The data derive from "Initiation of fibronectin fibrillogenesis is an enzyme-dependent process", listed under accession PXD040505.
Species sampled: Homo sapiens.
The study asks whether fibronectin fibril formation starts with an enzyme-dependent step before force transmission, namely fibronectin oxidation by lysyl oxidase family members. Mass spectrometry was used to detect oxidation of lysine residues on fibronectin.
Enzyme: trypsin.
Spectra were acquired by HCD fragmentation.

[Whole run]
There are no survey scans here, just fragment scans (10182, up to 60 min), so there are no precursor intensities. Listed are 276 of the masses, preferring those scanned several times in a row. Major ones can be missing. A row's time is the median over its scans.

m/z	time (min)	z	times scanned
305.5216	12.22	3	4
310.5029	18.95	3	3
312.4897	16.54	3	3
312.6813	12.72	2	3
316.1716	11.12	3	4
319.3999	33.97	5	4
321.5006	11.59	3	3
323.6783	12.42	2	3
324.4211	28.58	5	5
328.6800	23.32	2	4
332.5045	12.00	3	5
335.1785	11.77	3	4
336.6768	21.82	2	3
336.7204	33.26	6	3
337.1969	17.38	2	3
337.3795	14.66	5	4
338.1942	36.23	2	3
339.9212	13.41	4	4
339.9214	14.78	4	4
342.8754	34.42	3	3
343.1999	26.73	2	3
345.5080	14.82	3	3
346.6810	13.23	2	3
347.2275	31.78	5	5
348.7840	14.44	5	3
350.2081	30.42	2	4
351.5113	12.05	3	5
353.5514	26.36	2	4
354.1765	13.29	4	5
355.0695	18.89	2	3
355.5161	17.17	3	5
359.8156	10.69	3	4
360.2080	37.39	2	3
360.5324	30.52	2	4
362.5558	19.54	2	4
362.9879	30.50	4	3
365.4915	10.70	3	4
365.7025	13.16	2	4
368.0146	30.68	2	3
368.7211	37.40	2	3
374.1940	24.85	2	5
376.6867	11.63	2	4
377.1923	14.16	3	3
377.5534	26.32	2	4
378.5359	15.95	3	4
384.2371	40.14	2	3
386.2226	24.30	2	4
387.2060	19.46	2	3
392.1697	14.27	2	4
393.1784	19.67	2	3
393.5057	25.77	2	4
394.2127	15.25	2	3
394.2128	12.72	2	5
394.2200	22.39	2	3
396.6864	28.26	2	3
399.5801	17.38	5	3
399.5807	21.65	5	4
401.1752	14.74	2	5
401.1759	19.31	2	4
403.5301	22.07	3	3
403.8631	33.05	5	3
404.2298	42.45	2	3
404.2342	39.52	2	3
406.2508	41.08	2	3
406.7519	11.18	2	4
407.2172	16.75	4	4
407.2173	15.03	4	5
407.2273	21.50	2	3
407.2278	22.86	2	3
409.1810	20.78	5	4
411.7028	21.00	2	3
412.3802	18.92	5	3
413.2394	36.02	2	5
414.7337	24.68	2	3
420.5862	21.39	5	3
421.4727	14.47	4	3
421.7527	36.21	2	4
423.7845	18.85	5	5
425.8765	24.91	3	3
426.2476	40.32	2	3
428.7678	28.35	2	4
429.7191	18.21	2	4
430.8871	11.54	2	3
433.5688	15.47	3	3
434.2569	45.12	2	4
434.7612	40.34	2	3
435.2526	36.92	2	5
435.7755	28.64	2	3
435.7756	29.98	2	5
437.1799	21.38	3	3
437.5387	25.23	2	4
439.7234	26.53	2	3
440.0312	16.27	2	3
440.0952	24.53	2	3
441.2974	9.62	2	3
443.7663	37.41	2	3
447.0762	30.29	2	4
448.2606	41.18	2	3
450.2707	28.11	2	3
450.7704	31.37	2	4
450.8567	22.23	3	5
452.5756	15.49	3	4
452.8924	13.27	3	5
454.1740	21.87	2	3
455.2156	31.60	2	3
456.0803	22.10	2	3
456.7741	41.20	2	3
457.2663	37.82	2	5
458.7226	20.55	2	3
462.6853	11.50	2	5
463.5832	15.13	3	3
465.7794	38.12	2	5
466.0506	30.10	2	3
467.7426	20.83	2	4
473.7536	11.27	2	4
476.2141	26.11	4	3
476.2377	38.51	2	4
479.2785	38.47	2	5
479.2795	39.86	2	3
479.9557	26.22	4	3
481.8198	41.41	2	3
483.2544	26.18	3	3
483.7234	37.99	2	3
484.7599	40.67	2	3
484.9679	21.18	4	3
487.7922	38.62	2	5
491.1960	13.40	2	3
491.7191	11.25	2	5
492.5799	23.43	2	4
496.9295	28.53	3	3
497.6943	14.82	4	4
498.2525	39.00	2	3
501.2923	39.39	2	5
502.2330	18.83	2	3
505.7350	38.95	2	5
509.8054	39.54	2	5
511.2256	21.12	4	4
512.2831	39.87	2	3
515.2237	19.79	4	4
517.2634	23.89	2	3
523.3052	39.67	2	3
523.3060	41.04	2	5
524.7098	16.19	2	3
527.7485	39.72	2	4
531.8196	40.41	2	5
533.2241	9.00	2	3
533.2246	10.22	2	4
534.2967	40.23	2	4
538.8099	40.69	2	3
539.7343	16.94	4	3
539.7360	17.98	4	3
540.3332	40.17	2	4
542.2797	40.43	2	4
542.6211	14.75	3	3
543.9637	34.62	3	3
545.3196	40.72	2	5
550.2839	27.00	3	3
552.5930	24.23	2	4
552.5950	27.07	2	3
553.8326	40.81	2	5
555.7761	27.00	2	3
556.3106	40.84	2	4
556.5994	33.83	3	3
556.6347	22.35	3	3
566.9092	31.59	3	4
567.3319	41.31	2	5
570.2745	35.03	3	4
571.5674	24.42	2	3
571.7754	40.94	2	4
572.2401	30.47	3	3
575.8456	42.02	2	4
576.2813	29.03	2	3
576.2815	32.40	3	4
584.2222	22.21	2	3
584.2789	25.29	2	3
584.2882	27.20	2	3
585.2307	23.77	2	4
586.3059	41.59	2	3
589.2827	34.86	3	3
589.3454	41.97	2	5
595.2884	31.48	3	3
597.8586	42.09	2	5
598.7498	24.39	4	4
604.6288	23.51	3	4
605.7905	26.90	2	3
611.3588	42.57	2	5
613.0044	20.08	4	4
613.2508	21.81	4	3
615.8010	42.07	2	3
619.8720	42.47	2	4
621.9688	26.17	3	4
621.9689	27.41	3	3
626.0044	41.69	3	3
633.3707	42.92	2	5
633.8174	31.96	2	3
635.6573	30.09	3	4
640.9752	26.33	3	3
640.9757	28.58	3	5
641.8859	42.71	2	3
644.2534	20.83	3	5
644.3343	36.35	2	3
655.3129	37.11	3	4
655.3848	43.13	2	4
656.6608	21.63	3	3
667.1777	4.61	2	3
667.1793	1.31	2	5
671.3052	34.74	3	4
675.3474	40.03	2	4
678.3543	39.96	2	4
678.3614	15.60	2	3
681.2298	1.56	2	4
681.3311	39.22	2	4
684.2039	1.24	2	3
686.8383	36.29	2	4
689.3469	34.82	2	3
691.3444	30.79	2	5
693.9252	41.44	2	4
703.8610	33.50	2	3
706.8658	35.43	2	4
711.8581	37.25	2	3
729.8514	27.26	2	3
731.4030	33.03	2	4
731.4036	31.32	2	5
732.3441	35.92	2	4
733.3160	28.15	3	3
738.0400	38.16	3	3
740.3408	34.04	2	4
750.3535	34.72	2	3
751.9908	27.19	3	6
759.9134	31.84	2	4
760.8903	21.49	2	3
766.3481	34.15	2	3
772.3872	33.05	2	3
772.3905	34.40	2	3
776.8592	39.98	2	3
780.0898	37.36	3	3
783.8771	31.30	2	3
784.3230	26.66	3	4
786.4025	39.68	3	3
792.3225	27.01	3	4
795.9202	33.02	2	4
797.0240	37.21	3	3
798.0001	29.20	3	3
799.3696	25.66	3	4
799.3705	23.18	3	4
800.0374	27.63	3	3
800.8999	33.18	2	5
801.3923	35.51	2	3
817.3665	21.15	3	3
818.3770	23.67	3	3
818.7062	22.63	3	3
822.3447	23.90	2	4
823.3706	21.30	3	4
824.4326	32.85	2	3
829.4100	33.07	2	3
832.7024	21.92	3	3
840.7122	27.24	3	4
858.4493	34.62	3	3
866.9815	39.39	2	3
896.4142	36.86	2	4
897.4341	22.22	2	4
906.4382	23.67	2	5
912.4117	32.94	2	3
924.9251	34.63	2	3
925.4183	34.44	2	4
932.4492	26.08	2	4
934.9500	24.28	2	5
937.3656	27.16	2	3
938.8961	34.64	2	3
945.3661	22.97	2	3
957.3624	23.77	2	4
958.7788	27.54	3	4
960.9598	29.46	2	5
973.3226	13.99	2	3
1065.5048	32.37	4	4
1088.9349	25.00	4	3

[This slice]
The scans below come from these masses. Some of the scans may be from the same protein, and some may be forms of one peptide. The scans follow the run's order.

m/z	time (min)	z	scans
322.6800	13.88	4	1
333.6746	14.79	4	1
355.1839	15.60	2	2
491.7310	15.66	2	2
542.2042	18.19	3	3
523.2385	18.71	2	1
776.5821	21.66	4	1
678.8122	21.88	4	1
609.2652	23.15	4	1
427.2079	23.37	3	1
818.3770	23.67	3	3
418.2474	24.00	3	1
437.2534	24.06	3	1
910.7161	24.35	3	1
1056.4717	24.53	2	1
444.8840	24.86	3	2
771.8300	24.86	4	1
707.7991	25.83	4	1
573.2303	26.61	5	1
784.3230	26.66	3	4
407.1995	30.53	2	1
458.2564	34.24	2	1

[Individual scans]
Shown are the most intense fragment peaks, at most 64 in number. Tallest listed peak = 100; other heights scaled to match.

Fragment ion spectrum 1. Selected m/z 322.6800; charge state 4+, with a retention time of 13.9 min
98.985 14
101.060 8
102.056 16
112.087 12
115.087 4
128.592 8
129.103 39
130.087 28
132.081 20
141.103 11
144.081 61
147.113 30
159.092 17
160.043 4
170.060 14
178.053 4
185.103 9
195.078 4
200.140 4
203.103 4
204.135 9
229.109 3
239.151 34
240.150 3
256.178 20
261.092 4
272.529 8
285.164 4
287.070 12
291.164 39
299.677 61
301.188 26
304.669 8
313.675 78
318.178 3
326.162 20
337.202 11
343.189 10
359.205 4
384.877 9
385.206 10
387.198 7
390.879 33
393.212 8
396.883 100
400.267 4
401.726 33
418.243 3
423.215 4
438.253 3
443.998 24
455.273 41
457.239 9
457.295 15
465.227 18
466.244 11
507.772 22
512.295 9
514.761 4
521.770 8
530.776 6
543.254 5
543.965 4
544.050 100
Likeliest peptide: VRTEEREQIK (fairly high)
Annotation: immonium E = 102.056; immonium R-NH3 = 112.087; b2(2+) = 128.592; y1-H2O = 129.103; y1-NH3 = 130.087; y1 = 147.113; b2-NH3 = 239.151; b2 = 256.178; prec-H2O(4+) = 318.178; y5(2+) = 337.202; internal RTE = 387.198; y6-NH3(2+) = 393.212; y9(3+) = 396.883; y6(2+) = 401.726; y7-H2O(2+) = 457.239; y7(2+) = 466.244; b8(2+) = 514.761; internal EREQ = 543.254

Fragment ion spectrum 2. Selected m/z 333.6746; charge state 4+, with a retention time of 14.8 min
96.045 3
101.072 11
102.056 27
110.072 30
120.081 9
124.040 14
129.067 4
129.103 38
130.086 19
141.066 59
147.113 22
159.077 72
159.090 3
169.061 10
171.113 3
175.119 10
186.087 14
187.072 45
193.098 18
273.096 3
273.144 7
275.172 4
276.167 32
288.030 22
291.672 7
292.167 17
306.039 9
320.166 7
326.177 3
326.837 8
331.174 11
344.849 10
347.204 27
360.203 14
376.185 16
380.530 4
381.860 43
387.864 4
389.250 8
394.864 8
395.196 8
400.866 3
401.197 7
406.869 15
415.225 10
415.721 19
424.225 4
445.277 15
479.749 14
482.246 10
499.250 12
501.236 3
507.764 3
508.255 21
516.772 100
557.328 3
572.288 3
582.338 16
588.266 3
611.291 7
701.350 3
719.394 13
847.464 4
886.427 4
Likeliest peptide: IGEGQQHHLGGAK (high)
From: Fibrinogen gamma chain (FGG, P02679)
Annotation: immonium Q = 101.072; immonium E = 102.056; immonium H = 110.072; y1-H2O = 129.103; y1-NH3 = 130.086; y1 = 147.113; b2 = 171.113; internal GGA = 186.087; y3 = 275.172; y6(2+) = 291.672; y10(3+) = 344.849; y7(2+) = 360.203; y11(3+) = 387.864; y12(3+) = 406.869; y8-NH3(2+) = 415.721; y5 = 445.277; y9-NH3(2+) = 479.749; y10-NH3(2+) = 508.255; y10(2+) = 516.772; y11-H2O(2+) = 572.288; y6 = 582.338; y7 = 719.394; y8 = 847.464

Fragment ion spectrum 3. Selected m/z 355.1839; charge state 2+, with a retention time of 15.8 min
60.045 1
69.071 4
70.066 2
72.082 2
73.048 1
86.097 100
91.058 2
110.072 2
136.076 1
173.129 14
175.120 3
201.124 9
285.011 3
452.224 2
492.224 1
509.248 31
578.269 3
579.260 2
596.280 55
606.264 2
Likeliest peptide: ISGGGYR (high)
From: Fibrinogen beta chain (FGB, P02675)
Annotation: immonium S = 60.045; immonium L/I = 86.097; immonium Y = 136.076; a2 = 173.129; y1 = 175.120; b2 = 201.124; y4 = 452.224; y5-NH3 = 492.224; y5 = 509.248; y6-H2O = 578.269; y6 = 596.280

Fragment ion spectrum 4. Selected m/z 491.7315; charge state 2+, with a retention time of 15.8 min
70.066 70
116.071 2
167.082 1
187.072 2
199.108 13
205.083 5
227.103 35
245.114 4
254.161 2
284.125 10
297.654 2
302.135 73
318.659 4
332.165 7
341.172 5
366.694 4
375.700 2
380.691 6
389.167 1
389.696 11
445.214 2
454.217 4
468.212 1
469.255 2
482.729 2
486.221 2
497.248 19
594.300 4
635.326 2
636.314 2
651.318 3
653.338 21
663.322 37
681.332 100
Likeliest peptide: RPGGEPSPEG (high)
From: Fibronectin (FN1, P02751)
Annotation: immonium P = 70.066; y2-H2O = 187.072; internal EP-CO = 199.108; y2 = 205.083; internal EP = 227.103; b2 = 254.161; y3-H2O = 284.125; b6(2+) = 297.654; y3 = 302.135; b7-H2O(2+) = 332.165; b7(2+) = 341.172; b8-H2O(2+) = 380.691; y4 = 389.167; b8(2+) = 389.696; b9-H2O(2+) = 445.214; b9(2+) = 454.217; y5-H2O = 468.212; a5 = 469.255; prec-H2O(2+) = 482.729; y5 = 486.221; b5 = 497.248; b6 = 594.300; a7 = 653.338; b7-H2O = 663.322; b7 = 681.332

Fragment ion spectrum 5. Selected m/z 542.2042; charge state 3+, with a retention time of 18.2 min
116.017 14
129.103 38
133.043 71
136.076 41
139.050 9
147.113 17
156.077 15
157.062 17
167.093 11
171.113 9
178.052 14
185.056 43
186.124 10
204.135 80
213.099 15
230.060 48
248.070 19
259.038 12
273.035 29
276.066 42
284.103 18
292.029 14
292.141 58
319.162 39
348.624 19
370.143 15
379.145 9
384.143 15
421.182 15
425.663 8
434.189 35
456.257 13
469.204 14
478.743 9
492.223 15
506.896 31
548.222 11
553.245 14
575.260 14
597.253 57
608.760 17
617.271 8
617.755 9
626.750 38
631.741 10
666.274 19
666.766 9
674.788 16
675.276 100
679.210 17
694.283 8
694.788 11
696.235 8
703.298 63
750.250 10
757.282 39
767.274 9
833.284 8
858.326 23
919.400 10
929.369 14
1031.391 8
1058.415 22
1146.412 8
Likeliest peptide: C[+57.0215]DPH[+57.0215]EATC[+57.0215]YDDGK (fairly high)
From: Fibronectin (FN1, P02751)
Annotation: y1-H2O = 129.103; a1 = 133.043; immonium Y = 136.076; y1 = 147.113; y2-H2O = 186.124; y2 = 204.135; a2 = 248.070; b2 = 276.066; b4(2+) = 284.103; internal PH[+57.0215] = 292.141; y3 = 319.162; b5(2+) = 348.624; y6-H2O(2+) = 370.143; y6(2+) = 379.145; b6(2+) = 384.143; internal PH[+57.0215]E = 421.182; b7-H2O(2+) = 425.663; y4 = 434.189; internal PH[+57.0215]EA = 492.223; y5 = 597.253; y10(2+) = 626.750; y11-H2O(2+) = 666.274; y11-NH3(2+) = 666.766; y11(2+) = 675.276; b5 = 696.235; y6 = 757.282; b6 = 767.274; y7 = 858.326; y8 = 929.369; y9 = 1058.415

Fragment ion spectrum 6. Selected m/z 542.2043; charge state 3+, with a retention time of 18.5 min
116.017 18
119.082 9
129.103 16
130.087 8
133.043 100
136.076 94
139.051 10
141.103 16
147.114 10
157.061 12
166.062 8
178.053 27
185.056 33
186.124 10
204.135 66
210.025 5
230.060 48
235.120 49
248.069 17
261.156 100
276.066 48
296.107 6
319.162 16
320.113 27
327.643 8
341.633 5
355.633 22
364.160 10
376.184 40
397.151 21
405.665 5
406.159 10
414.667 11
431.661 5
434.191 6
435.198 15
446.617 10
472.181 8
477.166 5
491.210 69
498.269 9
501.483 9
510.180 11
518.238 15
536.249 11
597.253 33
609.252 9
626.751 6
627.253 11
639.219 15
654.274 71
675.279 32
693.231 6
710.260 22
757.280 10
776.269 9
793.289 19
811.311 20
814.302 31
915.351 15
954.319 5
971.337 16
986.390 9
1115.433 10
Likeliest peptide: C[+57.0215]DPHEATC[+57.0215]YDD[+57.0215]GK (very low); alternatively C[+57.0215]DPHEATC[+57.0215]YD[+57.0215]DGK (very low)
From: Fibronectin (FN1, P02751), if the peptide is right
Annotation (first sequence): y1-H2O = 129.103; y1-NH3 = 130.087; a1 = 133.043; immonium Y = 136.076; y1 = 147.114; y2-H2O = 186.124; y2 = 204.135; internal PH = 235.120; a2 = 248.069; b2 = 276.066; b5(2+) = 320.113; y5(2+) = 327.643; b6(2+) = 355.633; internal PHE = 364.160; y3 = 376.184; b7-H2O(2+) = 397.151; b7(2+) = 406.159; internal PHEA = 435.198; b8-H2O(2+) = 477.166; y4 = 491.210; b4 = 510.180; internal PHEAT = 536.249; y10(2+) = 626.751; b5 = 639.219; y5 = 654.274; y11(2+) = 675.279; b6 = 710.260; b7-H2O = 793.289; b7 = 811.311; y6 = 814.302; y7 = 915.351; b8 = 971.337; y8 = 986.390; y9 = 1115.433

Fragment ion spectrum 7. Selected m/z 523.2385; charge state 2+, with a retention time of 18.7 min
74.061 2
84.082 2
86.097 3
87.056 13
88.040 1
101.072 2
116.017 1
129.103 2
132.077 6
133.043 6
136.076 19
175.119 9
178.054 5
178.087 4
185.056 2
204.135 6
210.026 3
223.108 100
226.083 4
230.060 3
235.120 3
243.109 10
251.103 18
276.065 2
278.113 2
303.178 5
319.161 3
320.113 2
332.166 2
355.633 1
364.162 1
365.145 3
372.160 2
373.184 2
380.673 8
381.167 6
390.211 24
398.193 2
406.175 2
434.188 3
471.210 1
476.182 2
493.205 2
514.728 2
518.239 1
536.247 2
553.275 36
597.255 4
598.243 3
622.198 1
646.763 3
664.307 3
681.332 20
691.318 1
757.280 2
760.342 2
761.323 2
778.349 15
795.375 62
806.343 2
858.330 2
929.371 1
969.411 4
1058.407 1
Likeliest peptide: SYNQYSQR (high)
From: Fibronectin (FN1, P02751)
Annotation: immonium N = 87.056; immonium Q = 101.072; immonium Y = 136.076; y1 = 175.119; a2 = 223.108; internal NQ = 243.109; b2 = 251.103; internal YN = 278.113; y2 = 303.178; y5-H2O(2+) = 332.166; b3 = 365.145; y3-NH3 = 373.184; y3 = 390.211; y6(2+) = 398.193; internal YNQ = 406.175; y7-NH3(2+) = 471.210; b4-NH3 = 476.182; b4 = 493.205; prec-NH3(2+) = 514.728; y4-NH3 = 536.247; y4 = 553.275; y5-NH3 = 664.307; y5 = 681.332; y6-NH3 = 778.349; y6 = 795.375

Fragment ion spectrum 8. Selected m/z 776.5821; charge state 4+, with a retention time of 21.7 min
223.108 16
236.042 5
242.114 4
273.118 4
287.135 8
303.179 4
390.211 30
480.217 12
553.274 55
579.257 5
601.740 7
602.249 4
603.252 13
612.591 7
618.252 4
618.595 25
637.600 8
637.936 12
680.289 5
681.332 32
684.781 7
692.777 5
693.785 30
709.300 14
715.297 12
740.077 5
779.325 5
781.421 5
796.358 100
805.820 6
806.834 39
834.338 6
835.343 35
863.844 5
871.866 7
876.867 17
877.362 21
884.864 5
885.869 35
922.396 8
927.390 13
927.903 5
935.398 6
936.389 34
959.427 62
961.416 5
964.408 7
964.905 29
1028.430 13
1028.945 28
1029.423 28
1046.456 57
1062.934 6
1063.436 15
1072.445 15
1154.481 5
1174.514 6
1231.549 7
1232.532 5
Likeliest peptide: C[+57.0215]DNC[+57.0215]RRPGGEPSPEGTTGQSYN[+0.9840]QYSQR picked at isotope +1 (fairly high)
From: Fibronectin (FN1, P02751)
Annotation: internal GQS = 273.118; internal TGQ = 287.135; y2 = 303.179; y3 = 390.211; y7(2+) = 480.217; y4 = 553.274; y9-NH3(2+) = 579.257; b10(2+) = 601.740; y5 = 681.332; b12-H2O(2+) = 684.781; b12(2+) = 693.785; b20(3+) = 715.297; y6-NH3 = 779.325; y6 = 796.358; b14(2+) = 806.834; b15(2+) = 835.343; b16-H2O(2+) = 876.867; b16-NH3(2+) = 877.362; b16(2+) = 885.869; b17-H2O(2+) = 927.390; b17(2+) = 936.389; y7 = 959.427; b18(2+) = 964.905; y8-H2O = 1028.430; b19(2+) = 1028.945; y8-NH3 = 1029.423; y8 = 1046.456; b20-H2O(2+) = 1063.436; b20(2+) = 1072.445; y9 = 1174.514; y10 = 1231.549

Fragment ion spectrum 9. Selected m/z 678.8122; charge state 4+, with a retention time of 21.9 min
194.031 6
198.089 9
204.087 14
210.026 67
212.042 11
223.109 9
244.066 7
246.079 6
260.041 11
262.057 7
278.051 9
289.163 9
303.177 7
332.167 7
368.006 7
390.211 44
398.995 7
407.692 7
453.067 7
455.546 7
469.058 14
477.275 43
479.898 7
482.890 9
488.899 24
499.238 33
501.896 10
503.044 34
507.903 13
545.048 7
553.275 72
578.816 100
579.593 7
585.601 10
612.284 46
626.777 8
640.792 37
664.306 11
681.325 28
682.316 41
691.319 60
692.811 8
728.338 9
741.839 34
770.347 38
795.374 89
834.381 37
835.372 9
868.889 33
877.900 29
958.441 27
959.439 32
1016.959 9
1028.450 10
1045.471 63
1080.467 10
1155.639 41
Relative to scan 7, this peptide measures about 1666.76 Da heavier. Recurring here: scan 7's y2, y3, y4, y5 and y6.
Likeliest peptide: C[+57.0215]RRPGGEPSPEGTTGQSYNQYSQR (high)
From: Fibronectin (FN1, P02751)
Annotation: y2 = 303.177; y5-H2O(2+) = 332.167; y3 = 390.211; b9(2+) = 499.238; y4 = 553.275; b17(3+) = 585.601; b11(2+) = 612.284; b12(2+) = 640.792; y5-NH3 = 664.306; y5 = 681.325; b13-H2O(2+) = 682.316; b13(2+) = 691.319; b14(2+) = 741.839; b15(2+) = 770.347; y6 = 795.374; b16(2+) = 834.381; b17-H2O(2+) = 868.889; b17(2+) = 877.900; y7 = 958.441; b18(2+) = 959.439; y8-NH3 = 1028.450; y8 = 1045.471; b20(2+) = 1080.467

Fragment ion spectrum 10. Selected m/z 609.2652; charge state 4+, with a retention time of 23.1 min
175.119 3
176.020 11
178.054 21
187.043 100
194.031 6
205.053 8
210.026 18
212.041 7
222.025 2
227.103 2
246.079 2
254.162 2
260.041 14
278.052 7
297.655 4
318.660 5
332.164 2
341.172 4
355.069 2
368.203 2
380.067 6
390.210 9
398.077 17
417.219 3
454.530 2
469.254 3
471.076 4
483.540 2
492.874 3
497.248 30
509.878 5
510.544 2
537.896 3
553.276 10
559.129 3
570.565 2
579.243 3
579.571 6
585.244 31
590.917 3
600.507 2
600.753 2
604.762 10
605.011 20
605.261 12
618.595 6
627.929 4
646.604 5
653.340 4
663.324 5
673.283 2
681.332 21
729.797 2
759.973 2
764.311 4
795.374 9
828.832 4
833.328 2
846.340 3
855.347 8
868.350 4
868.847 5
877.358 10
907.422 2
Likeliest peptide: unidentified

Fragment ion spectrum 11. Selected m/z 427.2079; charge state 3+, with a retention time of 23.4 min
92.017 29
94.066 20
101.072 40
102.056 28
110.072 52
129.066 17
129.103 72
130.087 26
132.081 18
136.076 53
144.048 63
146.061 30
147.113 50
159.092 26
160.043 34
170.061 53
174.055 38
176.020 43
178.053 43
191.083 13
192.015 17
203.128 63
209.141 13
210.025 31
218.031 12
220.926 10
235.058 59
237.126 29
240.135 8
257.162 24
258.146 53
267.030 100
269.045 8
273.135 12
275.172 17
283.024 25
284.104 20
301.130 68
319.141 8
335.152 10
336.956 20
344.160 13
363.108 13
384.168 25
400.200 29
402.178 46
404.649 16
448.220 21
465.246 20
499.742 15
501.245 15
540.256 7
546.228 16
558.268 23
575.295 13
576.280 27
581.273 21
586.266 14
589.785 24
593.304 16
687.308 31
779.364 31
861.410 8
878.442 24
Likeliest peptide: TYHVGEQW[+3.9949]QK (fairly high)
From: Fibronectin (FN1, P02751)
Annotation: immonium Q = 101.072; immonium E = 102.056; immonium H = 110.072; y1-H2O = 129.103; y1-NH3 = 130.087; immonium Y = 136.076; y1 = 147.113; immonium W = 159.092; a2 = 237.126; y2-H2O = 257.162; y2-NH3 = 258.146; y2 = 275.172; b6-H2O(2+) = 335.152; b6(2+) = 344.160; b3-H2O = 384.168; internal YHV = 400.200; b3 = 402.178; y3-NH3 = 448.220; y3 = 465.246; y8-NH3(2+) = 499.742; b4 = 501.245; b5-H2O = 540.256; b5 = 558.268; y4-H2O = 575.295; y4-NH3 = 576.280; y9-NH3(2+) = 581.273; y9(2+) = 589.785; y4 = 593.304; b6 = 687.308; y6 = 779.364; y7-NH3 = 861.410; y7 = 878.442

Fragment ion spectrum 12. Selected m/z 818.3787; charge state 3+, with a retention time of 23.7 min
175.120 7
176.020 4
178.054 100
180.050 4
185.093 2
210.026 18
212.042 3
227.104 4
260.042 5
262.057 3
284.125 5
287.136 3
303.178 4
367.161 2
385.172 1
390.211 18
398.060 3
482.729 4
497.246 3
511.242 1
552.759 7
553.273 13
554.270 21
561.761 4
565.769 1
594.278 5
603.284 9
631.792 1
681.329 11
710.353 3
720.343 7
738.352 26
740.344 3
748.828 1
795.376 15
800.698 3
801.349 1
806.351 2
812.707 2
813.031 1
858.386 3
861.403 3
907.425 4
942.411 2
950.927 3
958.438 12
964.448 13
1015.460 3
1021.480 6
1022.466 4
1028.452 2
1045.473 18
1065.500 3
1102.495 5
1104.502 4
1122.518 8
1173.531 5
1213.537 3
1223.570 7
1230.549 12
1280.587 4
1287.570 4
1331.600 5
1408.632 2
Likeliest peptide: [+57.0215]-RPGGEPSPEGTTGQSYNQYSQR (low); alternatively RPGGE[+57.0215]PSPEGTTGQSYNQYSQR (very low)
From: Fibronectin (FN1, P02751), if the peptide is right
Annotation (first sequence): y1 = 175.120; internal PS = 185.093; internal EP = 227.104; internal GEP = 284.125; internal TGQ = 287.136; y2 = 303.178; internal PEGT = 385.172; y3 = 390.211; b9(2+) = 482.729; b10(2+) = 511.242; b11-H2O(2+) = 552.759; y4 = 553.273; b5 = 554.270; b11(2+) = 561.761; b12-H2O(2+) = 603.284; b13-H2O(2+) = 631.792; y5 = 681.329; b7-H2O = 720.343; b7 = 738.352; y6 = 795.376; y14-NH3(2+) = 801.349; prec-NH3(3+) = 812.707; y15(2+) = 858.386; b18-NH3(2+) = 942.411; b18(2+) = 950.927; y7 = 958.438; b9 = 964.448; b10 = 1021.480; y8-NH3 = 1028.452; y8 = 1045.473; b11-H2O = 1104.502; b11 = 1122.518; y9 = 1173.531; y10-NH3 = 1213.537; b12 = 1223.570; y10 = 1230.549; b13 = 1280.587; y11 = 1331.600

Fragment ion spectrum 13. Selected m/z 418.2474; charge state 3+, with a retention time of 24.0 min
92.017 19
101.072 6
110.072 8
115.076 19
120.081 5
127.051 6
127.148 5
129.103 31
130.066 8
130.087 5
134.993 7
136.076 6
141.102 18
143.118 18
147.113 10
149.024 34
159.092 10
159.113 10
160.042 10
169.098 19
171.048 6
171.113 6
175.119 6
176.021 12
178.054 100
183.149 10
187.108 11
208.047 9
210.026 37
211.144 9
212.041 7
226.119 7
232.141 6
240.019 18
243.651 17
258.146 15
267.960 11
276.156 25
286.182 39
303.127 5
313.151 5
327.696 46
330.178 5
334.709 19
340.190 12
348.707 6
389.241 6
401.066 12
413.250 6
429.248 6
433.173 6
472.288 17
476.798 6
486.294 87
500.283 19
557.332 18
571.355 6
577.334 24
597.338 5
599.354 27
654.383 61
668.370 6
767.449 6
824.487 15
Likeliest peptide: VSNKGLPAPIEK (high)
From: Immunoglobulin heavy constant gamma 2 (IGHG2, P01859)
Annotation: y1-H2O = 129.103; y1-NH3 = 130.087; internal GL-CO = 143.118; y1 = 147.113; a2 = 159.113; b2-H2O = 169.098; internal GL = 171.113; internal LP-CO = 183.149; b2 = 187.108; internal LP = 211.144; y4(2+) = 243.651; y2-H2O = 258.146; y2 = 276.156; y6(2+) = 327.696; internal SNK = 330.178; b7-NH3(2+) = 340.190; b7(2+) = 348.707; y3 = 389.241; internal NKGL = 413.250; b4 = 429.248; y9(2+) = 476.798; y4 = 486.294; y5 = 557.332; a6 = 571.355; y11(2+) = 577.334; b6 = 599.354; y6 = 654.383; b8 = 767.449; y8 = 824.487

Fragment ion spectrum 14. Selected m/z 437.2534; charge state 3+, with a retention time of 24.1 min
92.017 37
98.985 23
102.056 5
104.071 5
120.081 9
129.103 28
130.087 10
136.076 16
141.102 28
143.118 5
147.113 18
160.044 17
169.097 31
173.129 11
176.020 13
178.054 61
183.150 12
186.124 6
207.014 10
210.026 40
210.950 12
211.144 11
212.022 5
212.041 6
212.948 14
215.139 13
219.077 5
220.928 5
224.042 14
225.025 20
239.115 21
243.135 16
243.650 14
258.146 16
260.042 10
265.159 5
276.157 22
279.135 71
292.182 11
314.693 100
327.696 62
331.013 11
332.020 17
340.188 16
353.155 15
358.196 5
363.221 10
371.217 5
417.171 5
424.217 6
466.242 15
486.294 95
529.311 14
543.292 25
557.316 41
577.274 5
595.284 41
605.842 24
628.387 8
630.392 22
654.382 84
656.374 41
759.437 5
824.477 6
Against scan 13, this peptide measures about 57.02 Da heavier. The peaks in common include that scan's y1, y2, y4, y4(2+), y6 and y6(2+). Shifted by that mass, divided by the ion's charge: that scan's b6 to 656.374, y11(2+) to 605.842.
Likeliest peptide: VSNK[+57.0215]GLPAPIEK (medium)
From: Immunoglobulin heavy constant gamma 2 (IGHG2, P01859), if the peptide is right
Annotation: immonium E = 102.056; y1-H2O = 129.103; y1-NH3 = 130.087; y1 = 147.113; b2-H2O = 169.097; y4(2+) = 243.650; y2-H2O = 258.146; y2 = 276.157; y6(2+) = 327.696; internal PIE = 340.188; y4 = 486.294; b5 = 543.292; y11(2+) = 605.842; y6 = 654.382; b6 = 656.374

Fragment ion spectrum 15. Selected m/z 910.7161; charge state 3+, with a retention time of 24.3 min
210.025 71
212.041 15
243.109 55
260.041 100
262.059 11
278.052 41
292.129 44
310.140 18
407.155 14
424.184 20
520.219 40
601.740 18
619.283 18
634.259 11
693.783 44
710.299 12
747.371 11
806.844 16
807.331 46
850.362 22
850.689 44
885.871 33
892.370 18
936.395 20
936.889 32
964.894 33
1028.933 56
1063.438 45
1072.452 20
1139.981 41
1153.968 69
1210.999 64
Likeliest peptide: C[+57.0215]DNC[+57.0215]RRPGGEPSPEGTTGQSYNQY (fairly high)
From: Fibronectin (FN1, P02751)
Annotation: internal NQ = 243.109; y2-H2O = 292.129; y2 = 310.140; y3-NH3 = 407.155; y3 = 424.184; b10(2+) = 601.740; b12(2+) = 693.783; b14(2+) = 806.844; b16(2+) = 885.871; b17(2+) = 936.395; b17(2+) iso1 = 936.889; b18(2+) = 964.894; b19(2+) = 1028.933; b20-H2O(2+) = 1063.438; b20(2+) = 1072.452; b21(2+) = 1153.968; b22(2+) = 1210.999

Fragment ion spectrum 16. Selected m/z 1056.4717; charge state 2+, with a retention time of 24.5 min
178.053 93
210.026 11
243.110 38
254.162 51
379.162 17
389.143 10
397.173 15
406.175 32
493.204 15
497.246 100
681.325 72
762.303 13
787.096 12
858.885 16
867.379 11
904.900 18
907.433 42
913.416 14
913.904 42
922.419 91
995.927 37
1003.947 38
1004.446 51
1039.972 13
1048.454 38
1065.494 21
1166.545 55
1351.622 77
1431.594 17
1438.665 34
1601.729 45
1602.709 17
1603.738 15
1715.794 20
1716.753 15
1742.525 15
Against scan 4, this peptide measures about 1129.48 Da heavier. Recurring here: that scan's b2, b5 and b7. Moved by the same mass: that scan's y3 to 1431.594 (y13 here).
Likeliest peptide: RPGGEPSPEGTTGQSYNQYS (high)
From: Fibronectin (FN1, P02751)
Annotation: internal NQ = 243.110; b2 = 254.162; y3-H2O = 379.162; y3 = 397.173; internal YNQ = 406.175; y4-H2O = 493.204; b5 = 497.246; b7 = 681.325; b9 = 907.433; b18-H2O(2+) = 913.416; b18-NH3(2+) = 913.904; b18(2+) = 922.419; b19(2+) = 1003.947; b19(2+) iso1 = 1004.446; b11-NH3 = 1048.454; b11 = 1065.494; b12 = 1166.545; b14 = 1351.622; y13 = 1431.594; b15 = 1438.665; b16 = 1601.729; b17 = 1715.794

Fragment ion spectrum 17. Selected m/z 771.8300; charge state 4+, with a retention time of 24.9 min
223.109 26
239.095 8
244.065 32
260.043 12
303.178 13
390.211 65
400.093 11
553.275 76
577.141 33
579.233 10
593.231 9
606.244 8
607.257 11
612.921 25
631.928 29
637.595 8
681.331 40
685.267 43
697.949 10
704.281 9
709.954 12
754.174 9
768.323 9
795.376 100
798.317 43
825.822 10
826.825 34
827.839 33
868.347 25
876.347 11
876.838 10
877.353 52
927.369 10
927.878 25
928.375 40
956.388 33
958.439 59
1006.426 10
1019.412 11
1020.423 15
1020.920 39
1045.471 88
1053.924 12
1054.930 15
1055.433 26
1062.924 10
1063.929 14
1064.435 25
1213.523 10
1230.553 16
Against scan 9, the neutral mass is about 372.07 Da heavier. Shared peaks include that scan's y2, y3, y4, y5, y6, y7 and y8. Shifted by that mass, divided by the ion's charge: scan 9's b9(2+) to 685.267 (b12(2+) here), b11(2+) to 798.317 (b14(2+) here), b12(2+) to 826.825 (b15(2+) here), b13(2+) to 877.353 (b16(2+) here), b14(2+) to 927.878 (b17(2+) here).
Likeliest peptide: C[+57.0215]DN[-17.0265]C[+57.0215]RRPGGEPSPEGTTGQSYNQYSQR (medium)
From: Fibronectin (FN1, P02751), if the peptide is right
Annotation: y2 = 303.178; y3 = 390.211; y4 = 553.275; b10(2+) = 593.231; y10-NH3(2+) = 607.257; y5 = 681.331; b12(2+) = 685.267; y6 = 795.376; b14(2+) = 798.317; b15(2+) = 826.825; b16-H2O(2+) = 868.347; b16(2+) = 877.353; b17(2+) = 927.878; b17(2+) iso1 = 928.375; b18(2+) = 956.388; y7 = 958.439; y18-NH3(2+) = 1006.426; b19(2+) = 1020.423; y8 = 1045.471; b20-H2O(2+) = 1054.930; b20-NH3(2+) = 1055.433; b20(2+) = 1063.929; b20(2+) iso1 = 1064.435; y10-NH3 = 1213.523; y10 = 1230.553

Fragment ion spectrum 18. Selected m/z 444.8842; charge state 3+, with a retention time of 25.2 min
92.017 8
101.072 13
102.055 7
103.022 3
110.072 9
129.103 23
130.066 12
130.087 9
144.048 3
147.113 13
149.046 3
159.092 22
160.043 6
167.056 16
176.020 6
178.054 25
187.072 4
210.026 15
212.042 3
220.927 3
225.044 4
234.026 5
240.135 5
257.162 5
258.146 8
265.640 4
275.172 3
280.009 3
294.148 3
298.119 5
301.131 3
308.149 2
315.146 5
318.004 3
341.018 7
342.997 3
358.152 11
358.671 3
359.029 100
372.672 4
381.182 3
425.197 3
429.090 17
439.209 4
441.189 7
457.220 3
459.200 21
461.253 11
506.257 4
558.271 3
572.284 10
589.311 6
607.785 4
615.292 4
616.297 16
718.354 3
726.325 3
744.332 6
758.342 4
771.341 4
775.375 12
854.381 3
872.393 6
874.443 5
Likeliest peptide: [+57.0215]-TYHVGEQWQK (low); alternatively TYH[+57.0215]VGEQWQK (very low)
From: Fibronectin (FN1, P02751), if the peptide is right
Annotation (first sequence): immonium Q = 101.072; immonium E = 102.055; immonium H = 110.072; y1-H2O = 129.103; y1-NH3 = 130.087; y1 = 147.113; immonium W = 159.092; y2-H2O = 257.162; y2-NH3 = 258.146; y2 = 275.172; a2 = 294.148; b5(2+) = 308.149; b6(2+) = 372.672; prec-NH3(3+) = 439.209; b3-H2O = 441.189; internal YHVG = 457.220; b3 = 459.200; y3 = 461.253; y8(2+) = 506.257; b4 = 558.271; y4-NH3 = 572.284; y4 = 589.311; b5 = 615.292; y5 = 718.354; b6-H2O = 726.325; b6 = 744.332; y6-NH3 = 758.342; y6 = 775.375; b7-H2O = 854.381; b7 = 872.393; y7 = 874.443

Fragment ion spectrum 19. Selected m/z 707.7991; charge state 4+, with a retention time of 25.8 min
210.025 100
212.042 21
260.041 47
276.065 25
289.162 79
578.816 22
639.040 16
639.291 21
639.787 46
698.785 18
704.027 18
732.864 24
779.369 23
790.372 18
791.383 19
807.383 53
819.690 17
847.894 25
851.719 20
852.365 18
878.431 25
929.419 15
Likeliest peptide: C[+57.0215]DPHEATC[+57.0215]YDDGKTYHVGEQW[+3.9949]QK (very low)
From: Fibronectin (FN1, P02751), if the peptide is right
Annotation: b2 = 276.065; y12(2+) = 732.864; y6 = 779.369; y13(2+) = 790.372; y14(2+) = 847.894; y21(3+) = 851.719; y7 = 878.431; y15(2+) = 929.419

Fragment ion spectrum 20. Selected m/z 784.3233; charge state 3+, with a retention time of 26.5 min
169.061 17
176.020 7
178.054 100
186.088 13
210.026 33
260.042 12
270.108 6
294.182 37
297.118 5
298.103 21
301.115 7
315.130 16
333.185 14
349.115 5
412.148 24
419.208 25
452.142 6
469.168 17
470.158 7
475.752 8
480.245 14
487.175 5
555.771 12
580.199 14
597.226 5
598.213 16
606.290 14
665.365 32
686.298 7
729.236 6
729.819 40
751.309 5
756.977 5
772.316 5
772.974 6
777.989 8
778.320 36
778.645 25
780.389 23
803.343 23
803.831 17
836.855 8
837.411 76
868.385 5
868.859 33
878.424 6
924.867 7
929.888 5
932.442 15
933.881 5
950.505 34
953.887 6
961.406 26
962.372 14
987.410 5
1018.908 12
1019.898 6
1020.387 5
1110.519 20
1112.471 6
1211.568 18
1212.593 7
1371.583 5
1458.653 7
Likeliest peptide: QGEN[+0.9840]GQMM[+15.9949]SC[+57.0215]TC[+57.0215]LGN[+0.9840]GKGEFK (fairly high); alternatively QGEN[+0.9840]GQM[+15.9949]MSC[+57.0215]TC[+57.0215]LGN[+0.9840]GKGEFK (very low)
From: Fibronectin (FN1, P02751)
Annotation (first sequence): b2-NH3 = 169.061; b2 = 186.088; y2 = 294.182; b3-H2O = 297.118; b3-NH3 = 298.103; internal N[+0.9840]GQ = 301.115; b3 = 315.130; y6(2+) = 333.185; internal SC[+57.0215]T = 349.115; b4-H2O = 412.148; y8(2+) = 419.208; b5-H2O = 469.168; b5-NH3 = 470.158; y9(2+) = 475.752; y4 = 480.245; b5 = 487.175; y10(2+) = 555.771; b6-H2O = 597.226; b6-NH3 = 598.213; y11(2+) = 606.290; y6 = 665.365; y12(2+) = 686.298; b7-NH3 = 729.236; y13(2+) = 729.819; prec-H2O(3+) = 778.320; prec-NH3(3+) = 778.645; y7 = 780.389; y14(2+) = 803.343; y15-CH4SO(2+) = 836.855; y8 = 837.411; y15(2+) = 868.859; y9 = 950.505; y17(2+) = 961.406; y18(2+) = 1018.908; b19-H2O(2+) = 1020.387; y10 = 1110.519; y11 = 1211.568; y12 = 1371.583; y13 = 1458.653

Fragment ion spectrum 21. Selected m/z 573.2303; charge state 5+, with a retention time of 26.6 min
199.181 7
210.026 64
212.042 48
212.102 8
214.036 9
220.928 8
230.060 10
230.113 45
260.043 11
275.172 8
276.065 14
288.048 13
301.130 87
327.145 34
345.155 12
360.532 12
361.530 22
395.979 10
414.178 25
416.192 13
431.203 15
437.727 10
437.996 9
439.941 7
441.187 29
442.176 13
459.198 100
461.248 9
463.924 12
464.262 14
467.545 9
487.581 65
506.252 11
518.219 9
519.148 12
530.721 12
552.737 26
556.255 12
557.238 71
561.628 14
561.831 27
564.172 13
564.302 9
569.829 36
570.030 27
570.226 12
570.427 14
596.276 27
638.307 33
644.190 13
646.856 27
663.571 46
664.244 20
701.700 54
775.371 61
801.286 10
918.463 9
Likeliest peptide: C[+57.0215]DPHEATC[+57.0215]YDDGKTYHVGEQWQK with a calcium ion in place of two protons (+37.947 Da) (unlocalised) (low)
From: Fibronectin (FN1, P02751), if the peptide is right
Annotation: y2 = 275.172; b2 = 276.065; y7(2+) = 437.727; y3 = 461.248; y12(3+) = 487.581; y8(2+) = 506.252; y21(5+) = 518.219; prec-NH3(5+) = 569.829; prec-NH3(5+) iso1 = 570.030; prec-NH3(5+) iso2 = 570.226; prec-NH3(5+) iso3 = 570.427; y10(2+) = 638.307; b10(2+) = 644.190; b16(3+) = 663.571; b11(2+) = 701.700; y6 = 775.371; b20(3+) = 801.286

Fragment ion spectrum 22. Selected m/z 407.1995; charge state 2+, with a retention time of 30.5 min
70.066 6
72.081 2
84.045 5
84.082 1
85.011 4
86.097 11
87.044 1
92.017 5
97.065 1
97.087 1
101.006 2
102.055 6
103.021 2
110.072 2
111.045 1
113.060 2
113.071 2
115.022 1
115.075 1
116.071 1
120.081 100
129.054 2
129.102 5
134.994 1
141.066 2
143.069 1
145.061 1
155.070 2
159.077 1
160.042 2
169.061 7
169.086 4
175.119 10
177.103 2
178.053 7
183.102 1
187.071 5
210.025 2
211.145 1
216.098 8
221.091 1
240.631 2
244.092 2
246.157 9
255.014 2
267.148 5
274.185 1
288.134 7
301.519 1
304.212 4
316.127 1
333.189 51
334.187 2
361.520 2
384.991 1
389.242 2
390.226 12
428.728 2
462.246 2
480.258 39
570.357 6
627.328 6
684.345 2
Likeliest peptide: EGFFSAR (high)
From: Fibrinogen beta chain (FGB, P02675)
Annotation: immonium E-H2O = 84.045; a1 = 102.055; immonium F = 120.081; a2 = 159.077; b2-H2O = 169.061; y1 = 175.119; b2 = 187.071; y4(2+) = 240.631; y2 = 246.157; b3-H2O = 316.127; y3 = 333.189; y4-H2O = 462.246; y4 = 480.258; y5 = 627.328; y6 = 684.345

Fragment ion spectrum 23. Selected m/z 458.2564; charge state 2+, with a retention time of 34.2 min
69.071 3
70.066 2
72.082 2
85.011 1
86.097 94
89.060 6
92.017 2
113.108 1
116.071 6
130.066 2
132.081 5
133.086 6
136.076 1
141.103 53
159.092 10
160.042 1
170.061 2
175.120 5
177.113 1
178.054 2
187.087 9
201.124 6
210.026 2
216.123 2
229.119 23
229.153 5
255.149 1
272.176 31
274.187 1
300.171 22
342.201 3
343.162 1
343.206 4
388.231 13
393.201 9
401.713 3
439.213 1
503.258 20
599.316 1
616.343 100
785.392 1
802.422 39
Likeliest peptide: IWLDNVR (high)
From: CD5 antigen-like (CD5L, O43866) (or a close relative)
Annotation: immonium V = 72.082; immonium L/I = 86.097; immonium W = 159.092; y1 = 175.120; internal LD-CO = 201.124; internal LD = 229.119; a2 = 272.176; y2 = 274.187; b2 = 300.171; internal LDN = 343.162; y3 = 388.231; y6-NH3(2+) = 393.201; y6(2+) = 401.713; y4 = 503.258; y5-NH3 = 599.316; y5 = 616.343; y6-NH3 = 785.392; y6 = 802.422

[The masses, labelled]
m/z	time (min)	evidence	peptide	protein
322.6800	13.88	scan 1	VRTEEREQIK	-
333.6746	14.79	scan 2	IGEGQQHHLGGAK	FGG
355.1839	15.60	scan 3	ISGGGYR	FGB
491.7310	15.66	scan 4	RPGGEPSPEG	FN1
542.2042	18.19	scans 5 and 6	C[+57.0215]DPH[+57.0215]EATC[+57.0215]YDDGK	FN1
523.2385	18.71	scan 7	SYNQYSQR	FN1
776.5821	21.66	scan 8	C[+57.0215]DNC[+57.0215]RRPGGEPSPEGTTGQSYN[+0.9840]QYSQR picked at isotope +1	FN1
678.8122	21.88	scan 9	C[+57.0215]RRPGGEPSPEGTTGQSYNQYSQR	FN1
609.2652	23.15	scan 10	unknown	-
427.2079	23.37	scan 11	TYHVGEQW[+3.9949]QK	FN1
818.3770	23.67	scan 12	[+57.0215]-RPGGEPSPEGTTGQSYNQYSQR (only a guess)	FN1, if the peptide is right
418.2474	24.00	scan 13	VSNKGLPAPIEK	IGHG2
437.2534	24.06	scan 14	VSNK[+57.0215]GLPAPIEK (uncertain)	IGHG2, if the peptide is right
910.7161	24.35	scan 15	C[+57.0215]DNC[+57.0215]RRPGGEPSPEGTTGQSYNQY	FN1
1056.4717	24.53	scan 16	RPGGEPSPEGTTGQSYNQYS	FN1
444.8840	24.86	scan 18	[+57.0215]-TYHVGEQWQK (only a guess)	FN1, if the peptide is right
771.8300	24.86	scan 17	C[+57.0215]DN[-17.0265]C[+57.0215]RRPGGEPSPEGTTGQSYNQYSQR (uncertain)	FN1, if the peptide is right
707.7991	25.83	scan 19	C[+57.0215]DPHEATC[+57.0215]YDDGKTYHVGEQW[+3.9949]QK (only a guess)	FN1, if the peptide is right
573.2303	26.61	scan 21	C[+57.0215]DPHEATC[+57.0215]YDDGKTYHVGEQWQK and a calcium ion in place of two protons (+37.947 Da), position not fixed by the fragments (only a guess)	FN1, if the peptide is right
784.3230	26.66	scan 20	QGEN[+0.9840]GQMM[+15.9949]SC[+57.0215]TC[+57.0215]LGN[+0.9840]GKGEFK (site uncertain)	FN1
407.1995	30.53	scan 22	EGFFSAR	FGB
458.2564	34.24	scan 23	IWLDNVR	CD5L (or a close relative)

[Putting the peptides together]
- Scans 3 and 22: 2 peptides of Fibrinogen beta chain (FGB, P02675). These scans cover residues 38-44 and 66-72 of its 491 residues.
- Scans 4, 5, 7, 8, 9, 11, 15, 16 and 20: 9 peptides of Fibronectin (FN1, P02751). These scans cover residues 2358-2401 and 2421-2447 of its 2477 residues. Scans 6, 12, 17, 18, 19 and 21 may belong here too.